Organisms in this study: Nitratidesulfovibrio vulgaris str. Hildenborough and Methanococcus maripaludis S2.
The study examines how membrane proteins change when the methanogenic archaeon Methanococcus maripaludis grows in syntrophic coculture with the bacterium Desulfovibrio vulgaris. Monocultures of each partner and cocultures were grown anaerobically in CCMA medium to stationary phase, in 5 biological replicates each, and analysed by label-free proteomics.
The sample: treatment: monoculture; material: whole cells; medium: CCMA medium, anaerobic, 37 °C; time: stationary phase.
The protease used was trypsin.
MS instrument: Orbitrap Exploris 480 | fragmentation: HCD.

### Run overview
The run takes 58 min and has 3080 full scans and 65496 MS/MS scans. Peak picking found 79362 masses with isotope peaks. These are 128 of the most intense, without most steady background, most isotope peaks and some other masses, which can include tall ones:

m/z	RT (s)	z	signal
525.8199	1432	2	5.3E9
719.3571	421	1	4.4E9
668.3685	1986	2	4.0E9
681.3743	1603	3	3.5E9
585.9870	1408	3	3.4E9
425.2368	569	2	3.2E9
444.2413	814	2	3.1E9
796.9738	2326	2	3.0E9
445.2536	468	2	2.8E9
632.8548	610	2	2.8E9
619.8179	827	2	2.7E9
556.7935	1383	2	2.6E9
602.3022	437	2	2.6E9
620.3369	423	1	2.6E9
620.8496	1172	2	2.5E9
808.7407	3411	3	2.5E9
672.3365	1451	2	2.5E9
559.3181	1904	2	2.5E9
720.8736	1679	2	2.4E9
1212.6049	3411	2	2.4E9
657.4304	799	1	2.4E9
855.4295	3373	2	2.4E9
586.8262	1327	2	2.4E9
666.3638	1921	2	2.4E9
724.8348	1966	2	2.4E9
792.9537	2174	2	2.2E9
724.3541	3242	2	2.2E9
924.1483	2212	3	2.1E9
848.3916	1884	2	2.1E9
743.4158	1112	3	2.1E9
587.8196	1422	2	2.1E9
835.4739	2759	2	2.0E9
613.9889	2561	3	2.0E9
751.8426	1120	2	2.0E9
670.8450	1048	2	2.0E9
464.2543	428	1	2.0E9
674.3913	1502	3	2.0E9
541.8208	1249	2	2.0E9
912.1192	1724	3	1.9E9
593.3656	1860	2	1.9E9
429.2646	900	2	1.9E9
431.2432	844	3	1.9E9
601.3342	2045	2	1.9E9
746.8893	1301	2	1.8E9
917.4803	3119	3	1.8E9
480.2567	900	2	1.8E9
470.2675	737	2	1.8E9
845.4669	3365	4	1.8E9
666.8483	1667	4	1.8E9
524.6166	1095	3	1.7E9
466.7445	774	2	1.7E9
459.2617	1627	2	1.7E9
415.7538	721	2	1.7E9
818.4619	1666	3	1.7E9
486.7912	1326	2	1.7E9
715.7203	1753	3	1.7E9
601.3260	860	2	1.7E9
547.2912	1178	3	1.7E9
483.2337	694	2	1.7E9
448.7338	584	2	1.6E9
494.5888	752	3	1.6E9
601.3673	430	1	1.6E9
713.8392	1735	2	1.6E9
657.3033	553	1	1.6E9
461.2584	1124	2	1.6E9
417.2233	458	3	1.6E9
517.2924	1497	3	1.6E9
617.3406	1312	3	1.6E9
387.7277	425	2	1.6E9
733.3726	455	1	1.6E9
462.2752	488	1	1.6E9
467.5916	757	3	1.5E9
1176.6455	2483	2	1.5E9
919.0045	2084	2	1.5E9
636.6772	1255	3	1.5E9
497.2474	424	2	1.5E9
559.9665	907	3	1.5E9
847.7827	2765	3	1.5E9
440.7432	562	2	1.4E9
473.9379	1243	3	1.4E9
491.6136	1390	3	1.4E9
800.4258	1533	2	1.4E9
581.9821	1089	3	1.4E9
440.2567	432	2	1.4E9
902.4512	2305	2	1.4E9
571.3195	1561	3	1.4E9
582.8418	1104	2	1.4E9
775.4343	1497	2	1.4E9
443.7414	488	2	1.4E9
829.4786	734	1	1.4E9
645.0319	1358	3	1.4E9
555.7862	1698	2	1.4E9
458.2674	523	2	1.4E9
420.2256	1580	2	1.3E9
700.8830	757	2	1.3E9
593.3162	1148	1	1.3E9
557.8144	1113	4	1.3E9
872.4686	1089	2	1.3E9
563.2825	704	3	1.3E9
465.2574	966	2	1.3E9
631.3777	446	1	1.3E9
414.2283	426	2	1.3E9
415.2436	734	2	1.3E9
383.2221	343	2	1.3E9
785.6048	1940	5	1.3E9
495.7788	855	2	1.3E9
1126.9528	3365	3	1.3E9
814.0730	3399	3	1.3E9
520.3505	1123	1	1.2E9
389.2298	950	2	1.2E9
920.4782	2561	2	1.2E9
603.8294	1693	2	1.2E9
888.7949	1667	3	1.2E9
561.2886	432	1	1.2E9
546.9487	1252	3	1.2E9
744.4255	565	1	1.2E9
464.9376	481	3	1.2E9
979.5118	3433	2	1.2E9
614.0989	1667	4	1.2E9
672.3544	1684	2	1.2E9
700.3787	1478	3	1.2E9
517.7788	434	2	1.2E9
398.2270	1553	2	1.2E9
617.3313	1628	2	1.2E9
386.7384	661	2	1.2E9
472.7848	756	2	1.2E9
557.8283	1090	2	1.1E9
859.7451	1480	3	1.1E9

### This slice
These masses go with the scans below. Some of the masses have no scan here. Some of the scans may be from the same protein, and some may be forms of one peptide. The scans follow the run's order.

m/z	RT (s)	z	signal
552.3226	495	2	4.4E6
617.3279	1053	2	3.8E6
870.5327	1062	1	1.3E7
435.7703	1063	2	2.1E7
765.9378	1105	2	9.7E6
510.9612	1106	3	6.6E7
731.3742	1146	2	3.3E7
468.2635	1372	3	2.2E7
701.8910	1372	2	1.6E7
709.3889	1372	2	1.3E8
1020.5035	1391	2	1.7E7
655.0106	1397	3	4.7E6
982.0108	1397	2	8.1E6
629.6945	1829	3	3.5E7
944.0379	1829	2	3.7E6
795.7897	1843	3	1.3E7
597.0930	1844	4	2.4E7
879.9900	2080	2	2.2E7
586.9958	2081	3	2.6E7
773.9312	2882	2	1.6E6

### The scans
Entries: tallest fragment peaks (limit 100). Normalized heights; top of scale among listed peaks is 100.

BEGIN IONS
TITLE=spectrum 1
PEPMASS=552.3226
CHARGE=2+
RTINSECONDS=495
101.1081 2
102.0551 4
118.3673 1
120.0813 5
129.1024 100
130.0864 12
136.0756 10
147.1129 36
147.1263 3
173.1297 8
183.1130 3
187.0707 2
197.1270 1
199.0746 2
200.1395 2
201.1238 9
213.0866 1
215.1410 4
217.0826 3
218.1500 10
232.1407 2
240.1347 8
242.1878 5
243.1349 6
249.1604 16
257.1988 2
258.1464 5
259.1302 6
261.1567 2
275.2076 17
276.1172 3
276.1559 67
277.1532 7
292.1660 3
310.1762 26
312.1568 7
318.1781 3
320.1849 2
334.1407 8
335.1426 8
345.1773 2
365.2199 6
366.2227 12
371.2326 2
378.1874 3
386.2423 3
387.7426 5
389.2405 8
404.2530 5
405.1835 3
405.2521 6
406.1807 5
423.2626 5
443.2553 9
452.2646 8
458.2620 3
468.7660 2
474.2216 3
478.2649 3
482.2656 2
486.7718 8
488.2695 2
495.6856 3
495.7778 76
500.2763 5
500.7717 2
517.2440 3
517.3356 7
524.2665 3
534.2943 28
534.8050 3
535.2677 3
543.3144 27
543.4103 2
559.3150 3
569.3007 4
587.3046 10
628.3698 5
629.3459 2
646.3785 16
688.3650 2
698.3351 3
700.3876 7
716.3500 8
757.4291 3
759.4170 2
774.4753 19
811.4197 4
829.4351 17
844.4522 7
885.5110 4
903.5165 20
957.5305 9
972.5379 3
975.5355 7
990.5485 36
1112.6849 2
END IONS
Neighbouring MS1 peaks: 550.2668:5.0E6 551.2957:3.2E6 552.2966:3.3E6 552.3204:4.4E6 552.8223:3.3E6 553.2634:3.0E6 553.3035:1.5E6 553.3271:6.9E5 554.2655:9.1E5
Possible sequences:
1) ISEKELEKK [very strong]
What each peak is:
129.1024: y1-H2O
495.7778: y8++
990.5485: y8
147.1129: y1
543.3144: prec-H2O++
903.5165: y7
774.4753: y6
275.2076: y2
829.4351: b7
646.3785: y5
130.0864: y1-NH3
587.3046: b5
443.2553: y7-H2O++
957.5305: b8
201.1238: b2
240.1347: int EK-H2O
173.1297: a2
452.2646: y7++
486.7718: y8-H2O++
700.3876: b6
517.3356: y4
312.1568: b3-H2O
243.1349: int EL
628.3698: y5-H2O
258.1464: int EK
387.7426: y6++
500.2763: int EKEL
404.2530: y3
811.4197: b7-H2O
215.1410: int EL-CO
102.0551: immonium E
885.5110: y7-H2O
474.2216: int SEKE
183.1130: b2-H2O
217.0826: int SE
458.2620: b4
972.5379: y8-H2O
386.2423: y3-H2O
345.1773: int SEK
257.1988: y2-H2O
371.2326: int KEL
629.3459: y5-NH3
101.1081: immonium K

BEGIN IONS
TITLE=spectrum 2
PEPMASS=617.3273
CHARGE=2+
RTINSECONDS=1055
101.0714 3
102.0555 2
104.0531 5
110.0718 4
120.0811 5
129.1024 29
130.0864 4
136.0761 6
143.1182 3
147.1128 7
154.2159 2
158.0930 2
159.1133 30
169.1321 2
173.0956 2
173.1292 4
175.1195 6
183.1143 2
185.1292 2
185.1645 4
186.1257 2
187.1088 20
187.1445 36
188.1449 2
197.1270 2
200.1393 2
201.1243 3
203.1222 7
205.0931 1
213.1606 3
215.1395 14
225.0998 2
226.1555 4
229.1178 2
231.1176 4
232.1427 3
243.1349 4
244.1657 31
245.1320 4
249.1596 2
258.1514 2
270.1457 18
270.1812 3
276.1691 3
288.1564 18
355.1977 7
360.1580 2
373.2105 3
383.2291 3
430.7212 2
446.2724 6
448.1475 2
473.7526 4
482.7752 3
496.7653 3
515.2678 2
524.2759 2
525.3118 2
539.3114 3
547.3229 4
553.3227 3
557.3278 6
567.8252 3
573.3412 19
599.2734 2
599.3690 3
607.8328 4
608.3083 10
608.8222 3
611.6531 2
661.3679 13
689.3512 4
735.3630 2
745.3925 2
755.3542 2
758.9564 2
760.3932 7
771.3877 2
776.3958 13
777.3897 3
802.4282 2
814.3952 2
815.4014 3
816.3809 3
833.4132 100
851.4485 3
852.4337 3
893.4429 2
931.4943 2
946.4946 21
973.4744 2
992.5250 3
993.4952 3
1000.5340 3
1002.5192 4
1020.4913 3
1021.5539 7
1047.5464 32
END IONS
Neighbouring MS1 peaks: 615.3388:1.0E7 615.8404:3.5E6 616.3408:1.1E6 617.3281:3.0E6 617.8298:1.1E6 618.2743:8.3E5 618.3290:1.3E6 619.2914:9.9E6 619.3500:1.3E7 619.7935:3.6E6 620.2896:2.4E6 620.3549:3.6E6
Possible sequences:
1) SVTIGDNTGITR [very strong]
What each peak is:
833.4132: y8
187.1445: int TI-CO
1047.5464: y10
159.1133: a2
946.4946: y9
187.1088: b2
270.1457: b3-H2O
288.1564: b3
215.1395: int TI
776.3958: y7
661.3679: y6
446.2724: y4
175.1195: y1
473.7526: y9++
547.3229: y5
173.1292: int VT-CO
383.2291: b4-H2O
816.3809: y8-NH3
373.2105: int TGIT
815.4014: y8-H2O
608.8222: prec-NH3++
276.1691: y2
201.1243: int VT
158.0930: y1-NH3
524.2759: y10++
515.2678: y10-H2O++
197.1270: int TI-H2O
183.1143: int VT-H2O

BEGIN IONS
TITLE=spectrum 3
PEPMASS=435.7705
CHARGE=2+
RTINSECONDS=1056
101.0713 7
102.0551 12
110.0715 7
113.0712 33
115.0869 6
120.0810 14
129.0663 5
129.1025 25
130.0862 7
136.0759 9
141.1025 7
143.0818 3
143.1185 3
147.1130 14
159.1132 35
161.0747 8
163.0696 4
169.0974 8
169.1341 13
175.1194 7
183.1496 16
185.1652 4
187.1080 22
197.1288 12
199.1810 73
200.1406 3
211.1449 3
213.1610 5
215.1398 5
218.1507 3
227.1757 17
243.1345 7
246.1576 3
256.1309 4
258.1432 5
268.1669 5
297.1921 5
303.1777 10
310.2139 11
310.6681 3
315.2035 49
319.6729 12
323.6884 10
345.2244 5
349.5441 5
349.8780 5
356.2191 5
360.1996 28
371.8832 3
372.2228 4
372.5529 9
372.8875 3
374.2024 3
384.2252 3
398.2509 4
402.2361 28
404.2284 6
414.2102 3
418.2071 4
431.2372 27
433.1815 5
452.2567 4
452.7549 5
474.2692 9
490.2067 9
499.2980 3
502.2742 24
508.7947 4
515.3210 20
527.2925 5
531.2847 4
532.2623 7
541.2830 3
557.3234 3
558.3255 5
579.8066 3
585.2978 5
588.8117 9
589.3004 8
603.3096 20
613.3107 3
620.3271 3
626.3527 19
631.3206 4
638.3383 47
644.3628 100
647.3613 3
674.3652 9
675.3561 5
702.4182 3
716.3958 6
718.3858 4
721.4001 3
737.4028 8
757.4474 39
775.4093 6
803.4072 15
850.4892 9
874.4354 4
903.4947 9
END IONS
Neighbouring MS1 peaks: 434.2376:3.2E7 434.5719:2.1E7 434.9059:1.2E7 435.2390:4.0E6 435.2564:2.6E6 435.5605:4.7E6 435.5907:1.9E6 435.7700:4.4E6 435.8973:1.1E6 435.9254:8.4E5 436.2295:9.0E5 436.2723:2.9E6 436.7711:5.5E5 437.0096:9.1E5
Possible sequences:
1) IIEISPAK [very strong]
What each peak is:
644.3628: y6
199.1810: a2
315.2035: y3
757.4474: y7
402.2361: y4
129.1025: y1-H2O
515.3210: y5
626.3527: y6-H2O
227.1757: b2
147.1130: y1
102.0551: immonium E
130.0862: y1-NH3
297.1921: y3-H2O
356.2191: b3
256.1309: int SPA
218.1507: y2
384.2252: y4-H2O
200.1406: y2-H2O
Likely co-fragmented peptide: GALREFEAAGER (3+, m/z 435.89): b2 129.0663, y1 175.1194, b4 398.2509, b5 527.2925, b6 674.3652, b7 803.4072

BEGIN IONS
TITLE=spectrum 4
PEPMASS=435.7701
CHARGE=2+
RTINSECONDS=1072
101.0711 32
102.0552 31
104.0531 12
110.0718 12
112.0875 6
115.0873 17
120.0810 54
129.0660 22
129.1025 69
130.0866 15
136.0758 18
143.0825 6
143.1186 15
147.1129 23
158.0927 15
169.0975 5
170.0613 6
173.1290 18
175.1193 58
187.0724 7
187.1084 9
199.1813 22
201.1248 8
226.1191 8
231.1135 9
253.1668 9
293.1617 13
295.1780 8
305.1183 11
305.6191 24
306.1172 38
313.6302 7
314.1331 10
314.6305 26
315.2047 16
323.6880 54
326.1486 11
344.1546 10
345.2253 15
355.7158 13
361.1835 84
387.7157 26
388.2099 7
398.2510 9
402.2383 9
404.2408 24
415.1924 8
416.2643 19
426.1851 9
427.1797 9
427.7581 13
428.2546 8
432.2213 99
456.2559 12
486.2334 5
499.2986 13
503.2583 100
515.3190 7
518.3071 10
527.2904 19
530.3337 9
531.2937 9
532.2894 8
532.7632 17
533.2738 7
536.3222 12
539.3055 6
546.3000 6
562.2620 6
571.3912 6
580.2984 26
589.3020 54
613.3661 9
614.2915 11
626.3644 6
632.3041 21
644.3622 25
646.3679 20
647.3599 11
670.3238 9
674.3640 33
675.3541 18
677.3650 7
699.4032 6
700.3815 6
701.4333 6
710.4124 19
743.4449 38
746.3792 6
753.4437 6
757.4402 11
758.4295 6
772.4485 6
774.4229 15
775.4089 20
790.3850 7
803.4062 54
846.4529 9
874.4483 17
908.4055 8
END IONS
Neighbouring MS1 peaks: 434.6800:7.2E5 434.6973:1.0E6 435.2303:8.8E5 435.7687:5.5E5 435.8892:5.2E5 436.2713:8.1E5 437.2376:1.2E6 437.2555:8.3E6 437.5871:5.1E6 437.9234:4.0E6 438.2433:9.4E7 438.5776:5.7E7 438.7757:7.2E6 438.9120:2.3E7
Same precursor as scan 3 and at about the same time. Shared peaks include that scan's y1, y3, y4, y5, y6 and y7.
Possible sequences:
1) IIEISPAK [strong]
What each peak is:
129.1025: y1-H2O
102.0552: immonium E
644.3622: y6
147.1129: y1
199.1813: a2
315.2047: y3
130.0866: y1-NH3
757.4402: y7
402.2383: y4
201.1248: y2-NH3
515.3190: y5
Likely co-fragmented peptide: GALREFEAAGER (3+, m/z 435.89): b2 129.0660, y1 175.1193, y3 361.1835, b4 398.2510, y4 432.2213, y5 503.2583, b5 527.2904, y6 632.3041, b6 674.3640, b7 803.4062, b8 874.4483, y8 908.4055

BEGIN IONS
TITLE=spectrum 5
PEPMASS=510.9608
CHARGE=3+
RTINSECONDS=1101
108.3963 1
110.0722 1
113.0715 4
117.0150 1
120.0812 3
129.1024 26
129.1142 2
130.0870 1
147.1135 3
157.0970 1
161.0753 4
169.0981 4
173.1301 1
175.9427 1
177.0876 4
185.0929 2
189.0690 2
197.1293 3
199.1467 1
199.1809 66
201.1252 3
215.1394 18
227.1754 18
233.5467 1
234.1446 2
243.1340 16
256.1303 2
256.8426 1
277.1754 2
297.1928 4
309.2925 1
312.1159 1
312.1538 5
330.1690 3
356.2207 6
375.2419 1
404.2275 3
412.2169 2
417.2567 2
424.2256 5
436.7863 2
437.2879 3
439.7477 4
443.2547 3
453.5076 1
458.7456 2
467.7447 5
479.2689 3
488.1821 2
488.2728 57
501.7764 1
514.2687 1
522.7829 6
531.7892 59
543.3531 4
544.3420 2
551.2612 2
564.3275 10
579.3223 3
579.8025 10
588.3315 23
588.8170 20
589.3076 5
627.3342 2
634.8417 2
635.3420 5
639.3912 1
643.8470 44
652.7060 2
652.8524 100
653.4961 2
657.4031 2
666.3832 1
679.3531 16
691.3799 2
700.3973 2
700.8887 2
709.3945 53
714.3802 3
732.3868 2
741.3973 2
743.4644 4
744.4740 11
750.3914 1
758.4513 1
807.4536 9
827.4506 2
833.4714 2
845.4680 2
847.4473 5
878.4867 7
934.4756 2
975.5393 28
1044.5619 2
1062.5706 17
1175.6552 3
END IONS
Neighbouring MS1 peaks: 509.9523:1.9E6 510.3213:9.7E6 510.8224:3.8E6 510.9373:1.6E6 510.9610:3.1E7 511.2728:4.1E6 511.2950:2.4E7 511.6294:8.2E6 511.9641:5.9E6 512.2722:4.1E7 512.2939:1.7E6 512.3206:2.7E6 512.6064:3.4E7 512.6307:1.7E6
Relative to scan 3, this peptide measures about 660.33 Da heavier. Shared peaks include that scan's b2, b3 and y1. Moved by the same mass: that scan's y2 to 878.4867 (y7 here), y3 to 975.5393 (y8 here), y4 to 1062.5706 (y9 here), y5 to 1175.6552 (y10 here).
Possible sequences:
1) IIEISPAKDFNRK [very strong]
What each peak is:
652.8524: y11++
199.1809: a2
531.7892: y9++
488.2728: y8++
709.3945: y12++
643.8470: y11-H2O++
975.5393: y8
129.1024: y1-H2O
588.3315: y10++
215.1394: int IE-CO
227.1754: b2
1062.5706: y9
679.3531: y5
243.1340: int IE
564.3275: y4
807.4536: y6
878.4867: y7
356.2207: b3
522.7829: y9-H2O++
312.1538: int EIS-H2O
297.1928: int PAK
439.7477: y7++
169.0981: int PA
201.1252: int IS
330.1690: int EIS
479.2689: y8-H2O++
579.3223: y10-H2O++
120.0812: immonium F
147.1135: y1
404.2275: y6++
1175.6552: y10
417.2567: y3
256.1303: int SPA
185.0929: int SP
700.8887: y12-NH3++
1044.5619: y9-H2O
129.1142: immonium R
412.2169: int PAKD
157.0970: int SP-CO
173.1301: int IS-CO
130.0870: y1-NH3

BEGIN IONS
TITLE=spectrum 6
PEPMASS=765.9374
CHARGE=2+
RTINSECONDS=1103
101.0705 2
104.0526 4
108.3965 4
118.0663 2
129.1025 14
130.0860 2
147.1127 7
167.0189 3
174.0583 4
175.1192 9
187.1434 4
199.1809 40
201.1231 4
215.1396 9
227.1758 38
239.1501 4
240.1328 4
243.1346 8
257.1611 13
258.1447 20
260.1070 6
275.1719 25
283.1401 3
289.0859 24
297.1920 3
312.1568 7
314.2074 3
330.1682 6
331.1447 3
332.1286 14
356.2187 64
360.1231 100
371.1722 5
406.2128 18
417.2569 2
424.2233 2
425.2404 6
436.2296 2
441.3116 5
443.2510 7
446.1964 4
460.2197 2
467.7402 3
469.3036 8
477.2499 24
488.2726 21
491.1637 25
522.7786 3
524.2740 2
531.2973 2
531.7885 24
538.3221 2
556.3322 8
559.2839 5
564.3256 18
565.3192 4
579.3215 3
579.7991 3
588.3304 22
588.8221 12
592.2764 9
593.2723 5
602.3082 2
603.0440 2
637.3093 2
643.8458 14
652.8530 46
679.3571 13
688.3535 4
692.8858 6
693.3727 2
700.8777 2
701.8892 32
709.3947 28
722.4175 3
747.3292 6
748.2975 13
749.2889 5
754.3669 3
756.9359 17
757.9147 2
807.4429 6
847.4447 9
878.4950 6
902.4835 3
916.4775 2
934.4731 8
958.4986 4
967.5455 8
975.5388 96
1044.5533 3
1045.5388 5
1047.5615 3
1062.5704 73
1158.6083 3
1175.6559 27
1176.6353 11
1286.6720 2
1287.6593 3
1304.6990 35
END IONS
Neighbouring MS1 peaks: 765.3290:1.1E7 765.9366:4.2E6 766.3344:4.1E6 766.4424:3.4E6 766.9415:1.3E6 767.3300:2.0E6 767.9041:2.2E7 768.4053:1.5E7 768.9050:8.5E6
Same neutral mass as scan 5, at another charge and at about the same time. The peaks in common include scan 5's y8, y8++, y9, y9++, y10, y10++, y11++ and y12++.
Possible sequences:
1) IIEISPAKDFNRK [very strong]
What each peak is:
975.5388: y8
1062.5704: y9
356.2187: b3
652.8530: y11++
199.1809: a2
227.1758: b2
1304.6990: y11
709.3947: y12++
1175.6559: y10
531.7885: y9++
588.3304: y10++
488.2726: y8++
564.3256: y4
756.9359: prec-H2O++
129.1025: y1-H2O
643.8458: y11-H2O++
679.3571: y5
215.1396: int IE-CO
967.5455: b9
243.1346: int IE
556.3322: b5
469.3036: b4
312.1568: int EIS-H2O
443.2510: int IEIS
147.1127: y1
692.8858: b12++
330.1682: int EIS
807.4429: y6
1045.5388: y9-NH3
201.1231: int IS
1044.5533: y9-H2O
579.3215: y10-H2O++
297.1920: int PAK
522.7786: y9-H2O++
417.2569: y3
700.8777: y12-NH3++
538.3221: b5-H2O
130.0860: y1-NH3

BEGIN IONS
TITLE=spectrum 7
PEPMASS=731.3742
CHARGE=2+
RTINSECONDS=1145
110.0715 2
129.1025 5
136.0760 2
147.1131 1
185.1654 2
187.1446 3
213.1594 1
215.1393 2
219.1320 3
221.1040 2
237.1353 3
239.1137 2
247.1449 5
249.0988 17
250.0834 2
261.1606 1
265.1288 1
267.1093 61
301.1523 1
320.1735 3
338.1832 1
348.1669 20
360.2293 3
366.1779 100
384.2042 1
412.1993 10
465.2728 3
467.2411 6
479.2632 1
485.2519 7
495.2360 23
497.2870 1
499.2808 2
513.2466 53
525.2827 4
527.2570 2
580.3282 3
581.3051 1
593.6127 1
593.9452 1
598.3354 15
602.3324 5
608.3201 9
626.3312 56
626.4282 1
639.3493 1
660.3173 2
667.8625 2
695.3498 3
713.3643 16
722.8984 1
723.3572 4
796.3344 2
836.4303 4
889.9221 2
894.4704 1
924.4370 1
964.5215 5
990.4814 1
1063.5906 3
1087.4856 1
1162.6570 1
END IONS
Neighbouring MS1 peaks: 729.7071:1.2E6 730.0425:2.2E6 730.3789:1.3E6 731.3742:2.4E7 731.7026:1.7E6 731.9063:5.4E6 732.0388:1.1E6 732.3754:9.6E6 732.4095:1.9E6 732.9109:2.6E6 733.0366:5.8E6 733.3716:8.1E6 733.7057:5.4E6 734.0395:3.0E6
Possible sequences: not identified
Seems to contain ions of: KGDVVKIENAFSR (2+, m/z 731.91): b3 301.1523, y7 836.4303, y8 964.5215, y9 1063.5906, y10 1162.6570

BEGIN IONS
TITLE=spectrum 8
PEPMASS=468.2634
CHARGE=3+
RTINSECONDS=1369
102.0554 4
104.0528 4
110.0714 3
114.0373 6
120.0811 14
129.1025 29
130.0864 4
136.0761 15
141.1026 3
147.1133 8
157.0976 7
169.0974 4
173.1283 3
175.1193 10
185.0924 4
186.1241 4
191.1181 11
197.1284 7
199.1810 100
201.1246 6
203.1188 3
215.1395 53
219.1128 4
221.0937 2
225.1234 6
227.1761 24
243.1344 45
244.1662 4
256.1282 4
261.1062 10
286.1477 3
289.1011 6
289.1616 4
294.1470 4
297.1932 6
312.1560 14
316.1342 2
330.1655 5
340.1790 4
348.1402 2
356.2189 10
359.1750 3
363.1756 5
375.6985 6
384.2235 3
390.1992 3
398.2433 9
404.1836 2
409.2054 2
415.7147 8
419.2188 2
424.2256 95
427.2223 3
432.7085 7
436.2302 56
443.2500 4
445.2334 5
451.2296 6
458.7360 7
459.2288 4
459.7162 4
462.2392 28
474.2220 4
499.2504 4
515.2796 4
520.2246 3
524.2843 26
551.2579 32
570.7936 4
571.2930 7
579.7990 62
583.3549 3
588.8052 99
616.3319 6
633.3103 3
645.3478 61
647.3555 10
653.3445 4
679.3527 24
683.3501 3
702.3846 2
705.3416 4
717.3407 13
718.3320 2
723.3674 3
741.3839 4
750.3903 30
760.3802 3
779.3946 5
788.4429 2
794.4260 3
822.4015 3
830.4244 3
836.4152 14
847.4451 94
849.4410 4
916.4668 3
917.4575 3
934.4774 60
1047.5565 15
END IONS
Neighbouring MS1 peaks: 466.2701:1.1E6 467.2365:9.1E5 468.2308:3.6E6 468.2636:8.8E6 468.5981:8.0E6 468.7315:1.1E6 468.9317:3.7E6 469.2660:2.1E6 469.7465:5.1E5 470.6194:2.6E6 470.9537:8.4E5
Against scan 6, this peptide measures about 128.09 Da lighter. The peaks in common include that scan's b2 and b3. Moved by the same mass: that scan's y3 to 289.1616 (y2 here), y4 to 436.2302 (y3 here), y5 to 551.2579 (y4 here), y6 to 679.3527 (y5 here), y8 to 847.4451 (y7 here).
Possible sequences:
1) IIEISPAKDFNR [very strong]
What each peak is:
199.1810: a2
588.8052: y10++
424.2256: y7++
847.4451: y7
579.7990: y10-H2O++
645.3478: y11++
934.4774: y8
436.2302: y3
215.1395: int IE-CO
243.1344: int IE
551.2579: y4
750.3903: y6
462.2392: int AKDF
524.2843: y9++
227.1761: b2
679.3527: y5
1047.5565: y9
120.0811: immonium F
312.1560: int EIS-H2O
356.2189: b3
175.1193: y1
415.7147: y7-NH3++
157.0976: int SP-CO
458.7360: y8-H2O++
297.1932: int PAK
201.1246: int IS
375.6985: y6++
225.1234: int IE-H2O
330.1655: int EIS
443.2500: int IEIS
459.2288: y8-NH3++
256.1282: int SPA
102.0554: immonium E
185.0924: int SP
340.1790: y5++
169.0974: int PA
515.2796: y9-H2O++
289.1616: y2
173.1283: int IS-CO
830.4244: y7-NH3
384.2235: int SPAK
141.1026: int PA-CO
916.4668: y8-H2O
427.2223: int EISP
917.4575: y8-NH3

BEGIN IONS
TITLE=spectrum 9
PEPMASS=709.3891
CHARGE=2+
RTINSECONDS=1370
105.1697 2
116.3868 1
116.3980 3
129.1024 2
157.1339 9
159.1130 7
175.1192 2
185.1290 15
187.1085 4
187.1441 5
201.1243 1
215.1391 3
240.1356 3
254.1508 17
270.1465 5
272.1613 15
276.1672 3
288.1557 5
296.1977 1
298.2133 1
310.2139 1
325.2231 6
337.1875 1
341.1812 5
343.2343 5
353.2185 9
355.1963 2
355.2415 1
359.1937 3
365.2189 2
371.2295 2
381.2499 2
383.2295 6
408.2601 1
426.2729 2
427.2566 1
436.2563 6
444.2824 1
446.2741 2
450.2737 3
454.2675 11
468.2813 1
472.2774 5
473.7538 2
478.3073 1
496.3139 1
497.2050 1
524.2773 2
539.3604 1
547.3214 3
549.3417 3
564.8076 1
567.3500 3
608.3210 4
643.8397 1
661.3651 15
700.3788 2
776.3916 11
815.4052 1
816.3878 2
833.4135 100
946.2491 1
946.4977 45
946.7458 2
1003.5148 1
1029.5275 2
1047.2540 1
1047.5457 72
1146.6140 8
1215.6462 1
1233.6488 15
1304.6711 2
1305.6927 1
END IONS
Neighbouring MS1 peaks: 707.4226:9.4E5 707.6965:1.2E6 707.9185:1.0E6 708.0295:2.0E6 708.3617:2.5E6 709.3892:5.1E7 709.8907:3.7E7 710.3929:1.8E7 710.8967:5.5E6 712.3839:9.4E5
Compared with scan 2, this peptide measures about 184.12 Da heavier. Shared peaks include scan 2's y5, y6, y7, y8, y9, y9++, y10 and y10++. Shifted by that mass: scan 2's b2 to 371.2295 (b4 here), b3 to 472.2774 (b5 here).
Possible sequences:
1) LASVTIGDNTGITR [very strong]
What each peak is:
833.4135: y8
1047.5457: y10
946.4977: y9
254.1508: b3-H2O
185.1290: b2
1233.6488: y12
272.1613: b3
661.3651: y6
776.3916: y7
454.2675: b5-H2O
353.2185: b4-H2O
157.1339: a2
1146.6140: y11
159.1130: int SV-CO
288.1557: int SVT
343.2343: a4
472.2774: b5
187.1441: int TI-CO
270.1465: int SVT-H2O
187.1085: int SV
608.3210: y12-H2O++
215.1391: int TI
567.3500: b6-H2O
276.1672: y2
359.1937: int ASVT
547.3214: y5
371.2295: b4
816.3878: y8-NH3
1029.5275: b11
175.1192: y1
473.7538: y9++
446.2741: y4
700.3788: prec-H2O++
524.2773: y10++
815.4052: y8-H2O
201.1243: int VT
1215.6462: y12-H2O
643.8397: y13-H2O++
444.2824: a5
564.8076: y11-H2O++

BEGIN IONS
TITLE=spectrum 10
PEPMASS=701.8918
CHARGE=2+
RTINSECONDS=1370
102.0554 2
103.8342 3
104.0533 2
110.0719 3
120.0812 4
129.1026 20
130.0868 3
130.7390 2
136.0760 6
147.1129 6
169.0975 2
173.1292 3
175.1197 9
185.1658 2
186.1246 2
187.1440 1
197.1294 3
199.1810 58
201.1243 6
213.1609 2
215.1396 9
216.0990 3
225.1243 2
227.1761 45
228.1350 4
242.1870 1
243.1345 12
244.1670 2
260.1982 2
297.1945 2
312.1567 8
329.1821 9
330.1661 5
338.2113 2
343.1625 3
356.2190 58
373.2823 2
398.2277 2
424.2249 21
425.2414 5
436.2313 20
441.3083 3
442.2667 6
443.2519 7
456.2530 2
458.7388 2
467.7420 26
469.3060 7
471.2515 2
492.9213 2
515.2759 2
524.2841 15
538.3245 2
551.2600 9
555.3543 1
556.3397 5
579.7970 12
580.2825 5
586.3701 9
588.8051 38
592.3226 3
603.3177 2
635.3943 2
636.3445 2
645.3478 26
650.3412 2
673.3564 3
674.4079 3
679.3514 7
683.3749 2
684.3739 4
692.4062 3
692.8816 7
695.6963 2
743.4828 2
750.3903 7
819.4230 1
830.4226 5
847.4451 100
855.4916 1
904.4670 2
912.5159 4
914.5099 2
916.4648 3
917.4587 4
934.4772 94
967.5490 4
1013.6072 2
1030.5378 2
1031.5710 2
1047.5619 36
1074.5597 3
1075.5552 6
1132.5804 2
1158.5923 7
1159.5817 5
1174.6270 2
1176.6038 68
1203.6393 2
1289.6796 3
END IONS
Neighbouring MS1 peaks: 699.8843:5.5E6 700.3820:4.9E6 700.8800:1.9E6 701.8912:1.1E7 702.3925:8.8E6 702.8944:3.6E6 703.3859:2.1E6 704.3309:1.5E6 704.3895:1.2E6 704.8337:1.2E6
Same neutral mass as scan 8, at another charge and at about the same time. Recurring here: scan 8's y6, y7, y7++, y8, y9, y9++, y10++ and y11++.
Possible sequences:
1) IIEISPAKDFNR [very strong]
What each peak is:
847.4451: y7
934.4772: y8
1176.6038: y10
199.1810: a2
356.2190: b3
227.1761: b2
588.8051: y10++
1047.5619: y9
645.3478: y11++
467.7420: y8++
424.2249: y7++
436.2313: y3
524.2841: y9++
243.1345: int IE
579.7970: y10-H2O++
175.1197: y1
215.1396: int IE-CO
551.2600: y4
312.1567: int EIS-H2O
750.3903: y6
469.3060: b4
679.3514: y5
1158.5923: y10-H2O
443.2519: int IEIS
692.8816: prec-H2O++
201.1243: int IS
830.4226: y7-NH3
1159.5817: y10-NH3
330.1661: int EIS
556.3397: b5
917.4587: y8-NH3
967.5490: b9
120.0812: immonium F
441.3083: a4
1289.6796: y11
916.4648: y8-H2O
173.1292: int IS-CO
169.0975: int PA
102.0554: immonium E
297.1945: int PAK
1030.5378: y9-NH3
538.3245: b5-H2O
225.1243: int IE-H2O
458.7388: y8-H2O++
515.2759: y9-H2O++
636.3445: y11-H2O++
338.2113: b3-H2O

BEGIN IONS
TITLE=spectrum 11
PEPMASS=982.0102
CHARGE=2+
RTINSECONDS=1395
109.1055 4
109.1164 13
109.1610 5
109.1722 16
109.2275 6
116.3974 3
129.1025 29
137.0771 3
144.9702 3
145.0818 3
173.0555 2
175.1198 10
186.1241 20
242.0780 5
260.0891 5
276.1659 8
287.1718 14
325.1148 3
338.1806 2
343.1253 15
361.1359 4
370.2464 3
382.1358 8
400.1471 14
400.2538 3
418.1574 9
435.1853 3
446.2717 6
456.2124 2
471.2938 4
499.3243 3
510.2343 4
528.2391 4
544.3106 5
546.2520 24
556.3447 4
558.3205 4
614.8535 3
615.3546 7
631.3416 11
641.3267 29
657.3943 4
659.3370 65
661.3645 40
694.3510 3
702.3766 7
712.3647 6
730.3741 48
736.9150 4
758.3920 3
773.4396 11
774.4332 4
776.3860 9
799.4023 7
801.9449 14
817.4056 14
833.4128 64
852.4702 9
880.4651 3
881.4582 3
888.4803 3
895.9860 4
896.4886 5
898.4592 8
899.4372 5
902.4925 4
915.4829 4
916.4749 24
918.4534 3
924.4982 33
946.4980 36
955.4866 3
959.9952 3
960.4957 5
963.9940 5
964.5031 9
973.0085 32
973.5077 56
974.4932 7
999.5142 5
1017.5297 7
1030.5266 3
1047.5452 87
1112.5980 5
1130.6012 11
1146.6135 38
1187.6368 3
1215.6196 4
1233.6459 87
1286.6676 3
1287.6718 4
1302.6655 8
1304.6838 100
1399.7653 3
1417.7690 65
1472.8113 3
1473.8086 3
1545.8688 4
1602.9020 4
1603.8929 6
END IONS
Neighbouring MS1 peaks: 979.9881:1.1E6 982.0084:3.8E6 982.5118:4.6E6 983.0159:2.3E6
Against scan 9, this peptide measures about 545.24 Da heavier. Recurring here: scan 9's y4, y6, y7, y8, y9, y10, y11 and y12. Moved by the same mass: scan 9's b2 to 730.3741 (b8 here), b3 to 817.4056 (b9 here), b4 to 916.4749 (b10 here), b5 to 1017.5297 (b11 here).
Possible sequences:
1) DGSTGKLASVTIGDNTGITR [very strong]
What each peak is:
1304.6838: y13
1233.6459: y12
1047.5452: y10
659.3370: b7
1417.7690: y14
833.4128: y8
973.5077: prec-H2O++ iso1
730.3741: b8
661.3645: y6
1146.6135: y11
946.4980: y9
924.4982: y19++
973.0085: prec-H2O++
641.3267: b7-H2O
546.2520: b6
916.4749: b10
186.1241: int GK
343.1253: b4-H2O
817.4056: b9
400.1471: b5-H2O
801.9449: y16++
287.1718: int TGK
773.4396: y15++
1130.6012: b12
631.3416: a7
175.1198: y1
852.4702: y17++
776.3860: y7
418.1574: b5
898.4592: b10-H2O
276.1659: y2
1302.6655: b14
702.3766: a8
799.4023: b9-H2O
1017.5297: b11
446.2717: y4
712.3647: b8-H2O
896.4886: y18++ iso1
999.5142: b11-H2O
242.0780: b3-H2O
1112.5980: b12-H2O
260.0891: b3
361.1359: b4
915.4829: y19-H2O++
895.9860: y18++
528.2391: b6-H2O
1287.6718: y13-H2O iso1
1545.8688: y15
888.4803: a10
1286.6676: y13-H2O
1030.5266: y10-NH3
1399.7653: y14-H2O
370.2464: int GKLA
400.2538: int TGKL
1187.6368: b13
173.0555: b2

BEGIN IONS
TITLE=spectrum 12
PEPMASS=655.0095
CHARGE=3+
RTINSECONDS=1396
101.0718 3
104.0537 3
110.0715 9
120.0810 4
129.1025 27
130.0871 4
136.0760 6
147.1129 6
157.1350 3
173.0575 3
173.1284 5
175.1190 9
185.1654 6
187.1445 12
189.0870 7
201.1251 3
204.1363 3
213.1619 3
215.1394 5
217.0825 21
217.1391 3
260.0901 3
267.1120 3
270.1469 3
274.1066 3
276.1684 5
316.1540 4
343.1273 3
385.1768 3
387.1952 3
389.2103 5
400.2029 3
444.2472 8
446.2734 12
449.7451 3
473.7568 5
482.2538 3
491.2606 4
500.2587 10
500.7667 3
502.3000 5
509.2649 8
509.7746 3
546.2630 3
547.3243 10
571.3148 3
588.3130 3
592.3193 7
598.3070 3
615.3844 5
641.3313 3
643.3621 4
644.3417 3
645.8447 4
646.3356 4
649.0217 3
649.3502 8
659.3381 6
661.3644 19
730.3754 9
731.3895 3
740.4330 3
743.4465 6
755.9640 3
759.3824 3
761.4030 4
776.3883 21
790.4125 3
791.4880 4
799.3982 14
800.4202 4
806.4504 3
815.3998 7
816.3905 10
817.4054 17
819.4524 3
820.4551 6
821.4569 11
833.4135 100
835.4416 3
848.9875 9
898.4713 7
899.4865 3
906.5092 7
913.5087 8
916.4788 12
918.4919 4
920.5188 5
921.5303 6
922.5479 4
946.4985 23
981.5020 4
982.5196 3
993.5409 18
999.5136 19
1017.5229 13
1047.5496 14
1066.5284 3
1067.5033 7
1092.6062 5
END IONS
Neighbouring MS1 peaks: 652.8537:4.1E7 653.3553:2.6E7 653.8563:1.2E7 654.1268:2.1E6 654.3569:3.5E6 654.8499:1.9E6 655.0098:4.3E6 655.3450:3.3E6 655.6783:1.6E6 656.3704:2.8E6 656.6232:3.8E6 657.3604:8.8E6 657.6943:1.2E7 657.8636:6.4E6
The same neutral mass as scan 11, at another charge and at about the same time. The peaks in common include that scan's y1, y2, y4, y6, y7, y8, y9 and y10.
Possible sequences:
1) DGSTGKLASVTIGDNTGITR [very strong]
What each peak is:
833.4135: y8
946.4985: y9
776.3883: y7
999.5136: b11-H2O
661.3644: y6
817.4054: b9
1047.5496: y10
799.3982: b9-H2O
1017.5229: b11
916.4788: b10
446.2734: y4
187.1445: int TI-CO
816.3905: y8-NH3
547.3243: y5
500.2587: b11-H2O++
175.1190: y1
730.3754: b8
509.2649: b11++
815.3998: y8-H2O
189.0870: int ST
898.4713: b10-H2O
659.3381: b7
276.1684: y2
215.1394: int TI
473.7568: y9++
173.1284: int VT-CO
643.3621: y6-H2O
343.1273: b4-H2O
759.3824: b16++
260.0901: b3
173.0575: b2
641.3313: b7-H2O
400.2029: b9-H2O++
201.1251: int VT
644.3417: y6-NH3

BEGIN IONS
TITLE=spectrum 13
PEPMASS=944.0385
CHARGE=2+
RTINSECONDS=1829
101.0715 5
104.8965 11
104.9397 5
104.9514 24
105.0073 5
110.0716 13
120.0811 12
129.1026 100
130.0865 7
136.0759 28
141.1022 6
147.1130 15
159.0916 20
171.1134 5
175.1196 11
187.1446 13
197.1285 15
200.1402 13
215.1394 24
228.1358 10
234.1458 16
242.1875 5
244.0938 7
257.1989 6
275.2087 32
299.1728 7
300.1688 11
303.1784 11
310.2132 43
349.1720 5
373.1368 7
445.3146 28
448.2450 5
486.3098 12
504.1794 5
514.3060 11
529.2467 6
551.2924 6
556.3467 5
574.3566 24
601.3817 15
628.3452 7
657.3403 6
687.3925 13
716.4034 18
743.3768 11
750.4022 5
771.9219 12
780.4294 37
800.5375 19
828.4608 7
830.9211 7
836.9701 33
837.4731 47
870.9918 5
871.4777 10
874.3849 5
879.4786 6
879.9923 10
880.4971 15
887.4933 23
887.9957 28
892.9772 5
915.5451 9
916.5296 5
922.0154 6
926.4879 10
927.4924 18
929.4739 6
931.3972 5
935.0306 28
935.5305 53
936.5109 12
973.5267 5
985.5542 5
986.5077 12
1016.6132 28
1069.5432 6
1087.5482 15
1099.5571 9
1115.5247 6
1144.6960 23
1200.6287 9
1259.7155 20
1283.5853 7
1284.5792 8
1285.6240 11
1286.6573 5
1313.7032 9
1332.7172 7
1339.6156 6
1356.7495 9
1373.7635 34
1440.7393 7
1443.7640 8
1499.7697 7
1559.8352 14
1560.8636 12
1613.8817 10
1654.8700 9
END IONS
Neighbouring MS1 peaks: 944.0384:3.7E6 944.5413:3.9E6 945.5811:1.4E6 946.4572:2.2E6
Possible sequences:
1) LTLWNDKTDLIEGLKK [very strong]
What each peak is:
129.1026: y1-H2O
935.5305: prec-NH3++
837.4731: y14++ iso1
310.2132: b3-H2O
780.4294: y13++
1373.7635: y12
836.9701: y14++
275.2087: y2
445.3146: y4
887.9957: y15++ iso1
935.0306: prec-H2O++
1016.6132: y9
574.3566: y5
215.1394: b2
1144.6960: y10
887.4933: y15++
1259.7155: y11
159.0916: immonium W
800.5375: y7
147.1130: y1
197.1285: b2-H2O
1087.5482: b9
1559.8352: y13
687.3925: y12++
187.1446: a2
486.3098: a4
771.9219: y13-NH3++
743.3768: b6
514.3060: b4
300.1688: int LW
871.4777: b7
1313.7032: b11
915.5451: y8
1356.7495: y12-NH3
1200.6287: b10
1499.7697: b13
828.4608: y14-NH3++
628.3452: b5
130.0865: y1-NH3
1069.5432: b9-H2O
257.1989: y2-H2O
870.9918: b15++
556.3467: y5-H2O
750.4022: b13++
242.1875: int LK
171.1134: int GL

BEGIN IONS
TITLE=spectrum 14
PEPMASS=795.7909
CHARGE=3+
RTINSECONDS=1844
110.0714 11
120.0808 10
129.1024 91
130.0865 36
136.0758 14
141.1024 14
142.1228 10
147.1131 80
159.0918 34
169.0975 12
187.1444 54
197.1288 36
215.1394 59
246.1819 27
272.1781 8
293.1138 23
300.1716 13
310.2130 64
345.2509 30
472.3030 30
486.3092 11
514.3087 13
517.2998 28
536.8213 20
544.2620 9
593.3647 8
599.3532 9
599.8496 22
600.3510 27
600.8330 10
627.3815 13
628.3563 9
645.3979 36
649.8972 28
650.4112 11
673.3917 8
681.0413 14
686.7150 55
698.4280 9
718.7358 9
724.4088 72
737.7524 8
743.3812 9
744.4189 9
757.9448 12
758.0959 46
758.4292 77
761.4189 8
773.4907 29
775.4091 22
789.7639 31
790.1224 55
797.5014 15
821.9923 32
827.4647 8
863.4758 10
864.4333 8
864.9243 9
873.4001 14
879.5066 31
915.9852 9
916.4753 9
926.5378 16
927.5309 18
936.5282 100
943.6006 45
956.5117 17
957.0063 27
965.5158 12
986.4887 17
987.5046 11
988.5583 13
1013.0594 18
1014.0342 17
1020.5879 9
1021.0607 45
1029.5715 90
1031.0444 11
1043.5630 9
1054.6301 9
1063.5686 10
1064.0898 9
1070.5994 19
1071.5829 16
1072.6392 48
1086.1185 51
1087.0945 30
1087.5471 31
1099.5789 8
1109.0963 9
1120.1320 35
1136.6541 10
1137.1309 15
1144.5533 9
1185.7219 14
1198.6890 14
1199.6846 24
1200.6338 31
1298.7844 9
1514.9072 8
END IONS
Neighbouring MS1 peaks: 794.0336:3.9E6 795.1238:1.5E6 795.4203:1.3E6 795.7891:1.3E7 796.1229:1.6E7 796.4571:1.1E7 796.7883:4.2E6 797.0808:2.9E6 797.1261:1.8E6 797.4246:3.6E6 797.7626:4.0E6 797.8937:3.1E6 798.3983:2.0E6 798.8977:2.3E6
Compared with scan 13, this peptide measures about 498.29 Da heavier. Recurring here: scan 13's b2, b4, b5, b6, b9, b10 and y1. Moved by the same mass, divided by the ion's charge: scan 13's b15++ to 1120.1320 (b20++ here), y2 to 773.4907 (y7 here), y4 to 943.6006 (y9 here), y5 to 1072.6392 (y10 here), y9 to 1514.9072 (y14 here).
Possible sequences:
1) LTLWNDKTDLIEGLKKGDVVK [very strong]
What each peak is:
936.5282: y17++
129.1024: y1-H2O
1029.5715: y18++
147.1131: y1
758.4292: y20+++ iso1
724.4088: y19+++
310.2130: b3-H2O
215.1394: b2
686.7150: y18+++
790.1224: prec-NH3+++
187.1444: a2
1086.1185: y19++
1072.6392: y10
758.0959: y20+++
1021.0607: b18++
943.6006: y9
130.0865: y1-NH3
197.1288: b2-H2O
645.3979: y6
1120.1320: b20++
159.0918: immonium W
821.9923: y15++
1087.5471: b9
1200.6338: b10
879.5066: y16++
472.3030: y9++
345.2509: y3
773.4907: y7
517.2998: y5
246.1819: y2
600.3510: a5
536.8213: y10++
1070.5994: b19++
927.5309: y17-H2O++
1185.7219: y11
300.1716: int LW
627.3815: y6-H2O
514.3087: b4
757.9448: y14++
486.3092: a4
743.3812: b6
628.3563: b5
1054.6301: y10-H2O
272.1781: int LW-CO
593.3647: y11++
1514.9072: y14

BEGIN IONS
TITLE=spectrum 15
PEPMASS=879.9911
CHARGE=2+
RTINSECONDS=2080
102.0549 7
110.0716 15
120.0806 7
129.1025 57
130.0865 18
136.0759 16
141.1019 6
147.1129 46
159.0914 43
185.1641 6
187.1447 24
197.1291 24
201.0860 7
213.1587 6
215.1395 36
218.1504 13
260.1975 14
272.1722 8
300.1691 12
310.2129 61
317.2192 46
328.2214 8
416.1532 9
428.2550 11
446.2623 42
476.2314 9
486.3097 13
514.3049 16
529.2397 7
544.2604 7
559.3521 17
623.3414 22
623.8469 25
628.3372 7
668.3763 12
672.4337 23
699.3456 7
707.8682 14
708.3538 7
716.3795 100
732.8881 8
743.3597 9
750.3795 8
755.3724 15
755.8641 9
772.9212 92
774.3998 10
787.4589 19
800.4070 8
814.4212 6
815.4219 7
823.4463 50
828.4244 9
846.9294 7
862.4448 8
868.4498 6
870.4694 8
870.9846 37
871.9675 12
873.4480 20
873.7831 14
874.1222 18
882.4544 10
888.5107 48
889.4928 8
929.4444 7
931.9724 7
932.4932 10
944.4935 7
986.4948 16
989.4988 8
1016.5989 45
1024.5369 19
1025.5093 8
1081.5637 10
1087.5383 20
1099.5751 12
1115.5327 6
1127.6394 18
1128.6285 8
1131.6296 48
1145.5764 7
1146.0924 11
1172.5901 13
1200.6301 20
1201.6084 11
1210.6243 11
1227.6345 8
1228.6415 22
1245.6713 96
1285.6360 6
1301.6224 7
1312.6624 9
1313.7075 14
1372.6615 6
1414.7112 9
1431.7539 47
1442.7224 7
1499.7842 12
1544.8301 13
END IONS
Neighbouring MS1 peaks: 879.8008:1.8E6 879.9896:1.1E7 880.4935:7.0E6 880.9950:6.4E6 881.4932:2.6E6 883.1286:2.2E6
Compared with scan 13, this peptide measures about 128.09 Da lighter. Shared peaks include scan 13's b2, b4, b9, b10, b11, b13 and y1. Shifted by that mass: that scan's y4 to 317.2192 (y3 here), y5 to 446.2623 (y4 here), y7 to 672.4337 (y6 here), y8 to 787.4589 (y7 here), y9 to 888.5107 (y8 here).
Possible sequences:
1) LTLWNDKTDLIEGLK [very strong]
What each peak is:
716.3795: y12++
1245.6713: y11
772.9212: y13++
310.2129: b3-H2O
129.1025: y1-H2O
823.4463: y14++
1131.6296: y10
888.5107: y8
1431.7539: y12
147.1129: y1
317.2192: y3
1016.5989: y9
159.0914: immonium W
446.2623: y4
870.9846: prec-H2O++
215.1395: b2
623.8469: y11++ iso1
197.1291: b2-H2O
187.1447: a2
672.4337: y6
623.3414: y11++
1228.6415: y11-NH3
1200.6301: b10
1087.5383: b9
787.4589: y7
130.0865: y1-NH3
559.3521: y5
514.3049: b4
707.8682: y12-NH3++
1313.7075: b11
260.1975: y2
1544.8301: y13
486.3097: a4
300.1691: int LW
1499.7842: b13
428.2550: y4-H2O
1414.7112: y12-NH3
328.2214: b3
102.0549: immonium E
529.2397: int LWND

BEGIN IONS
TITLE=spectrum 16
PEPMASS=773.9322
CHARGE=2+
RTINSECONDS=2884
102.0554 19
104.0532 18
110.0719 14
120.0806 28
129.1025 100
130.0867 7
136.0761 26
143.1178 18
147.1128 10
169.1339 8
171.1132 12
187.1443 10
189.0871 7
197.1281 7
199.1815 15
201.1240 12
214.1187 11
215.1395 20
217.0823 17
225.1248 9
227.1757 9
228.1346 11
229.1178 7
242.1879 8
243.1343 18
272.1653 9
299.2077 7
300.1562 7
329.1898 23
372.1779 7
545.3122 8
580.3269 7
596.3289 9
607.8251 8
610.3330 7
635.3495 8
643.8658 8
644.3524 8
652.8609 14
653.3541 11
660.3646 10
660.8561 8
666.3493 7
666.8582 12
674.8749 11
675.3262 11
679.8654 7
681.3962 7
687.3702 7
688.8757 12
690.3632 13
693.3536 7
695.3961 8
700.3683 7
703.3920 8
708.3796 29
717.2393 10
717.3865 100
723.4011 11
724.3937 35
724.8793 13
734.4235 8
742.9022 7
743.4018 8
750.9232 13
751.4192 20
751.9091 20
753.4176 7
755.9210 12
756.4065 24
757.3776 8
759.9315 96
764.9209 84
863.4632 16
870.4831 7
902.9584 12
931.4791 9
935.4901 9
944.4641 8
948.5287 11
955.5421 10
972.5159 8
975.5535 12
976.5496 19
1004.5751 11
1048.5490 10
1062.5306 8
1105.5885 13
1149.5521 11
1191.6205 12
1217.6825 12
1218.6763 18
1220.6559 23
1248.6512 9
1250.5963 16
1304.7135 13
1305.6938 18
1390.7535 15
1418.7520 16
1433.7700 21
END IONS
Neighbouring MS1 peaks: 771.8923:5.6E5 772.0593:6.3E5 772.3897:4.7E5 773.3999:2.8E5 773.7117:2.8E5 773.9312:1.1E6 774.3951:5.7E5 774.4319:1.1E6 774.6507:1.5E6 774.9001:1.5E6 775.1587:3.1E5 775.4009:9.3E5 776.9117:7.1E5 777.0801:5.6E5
Possible sequences: no confident match

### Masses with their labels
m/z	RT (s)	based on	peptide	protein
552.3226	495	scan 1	ISEKELEKK	rpa
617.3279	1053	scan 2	SVTIGDNTGITR	rpa
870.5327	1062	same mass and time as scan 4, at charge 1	IIEISPAK	rpa
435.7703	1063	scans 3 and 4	IIEISPAK	rpa
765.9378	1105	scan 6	IIEISPAKDFNRK	rpa
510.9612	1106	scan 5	IIEISPAKDFNRK	rpa
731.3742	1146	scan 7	unknown	-
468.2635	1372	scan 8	IIEISPAKDFNR	rpa
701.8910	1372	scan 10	IIEISPAKDFNR	rpa
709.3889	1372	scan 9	LASVTIGDNTGITR	rpa
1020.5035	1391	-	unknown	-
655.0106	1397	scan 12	DGSTGKLASVTIGDNTGITR	rpa
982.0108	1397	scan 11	DGSTGKLASVTIGDNTGITR	rpa
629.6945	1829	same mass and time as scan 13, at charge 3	LTLWNDKTDLIEGLKK	rpa
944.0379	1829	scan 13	LTLWNDKTDLIEGLKK	rpa
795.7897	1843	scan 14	LTLWNDKTDLIEGLKKGDVVK	rpa
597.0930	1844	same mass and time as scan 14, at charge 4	LTLWNDKTDLIEGLKKGDVVK	rpa
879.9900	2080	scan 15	LTLWNDKTDLIEGLK	rpa
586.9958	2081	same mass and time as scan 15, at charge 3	LTLWNDKTDLIEGLK	rpa
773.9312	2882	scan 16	unknown	-

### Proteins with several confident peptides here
- Scans 1, 2, 3, 4, 5, 6, 8, 9, 10, 11, 12, 13, 14 and 15: 10 peptides of Replication protein A (rpa, Q6LYF9). These scans cover residues 14-22 and 80-133 of its 642 residues.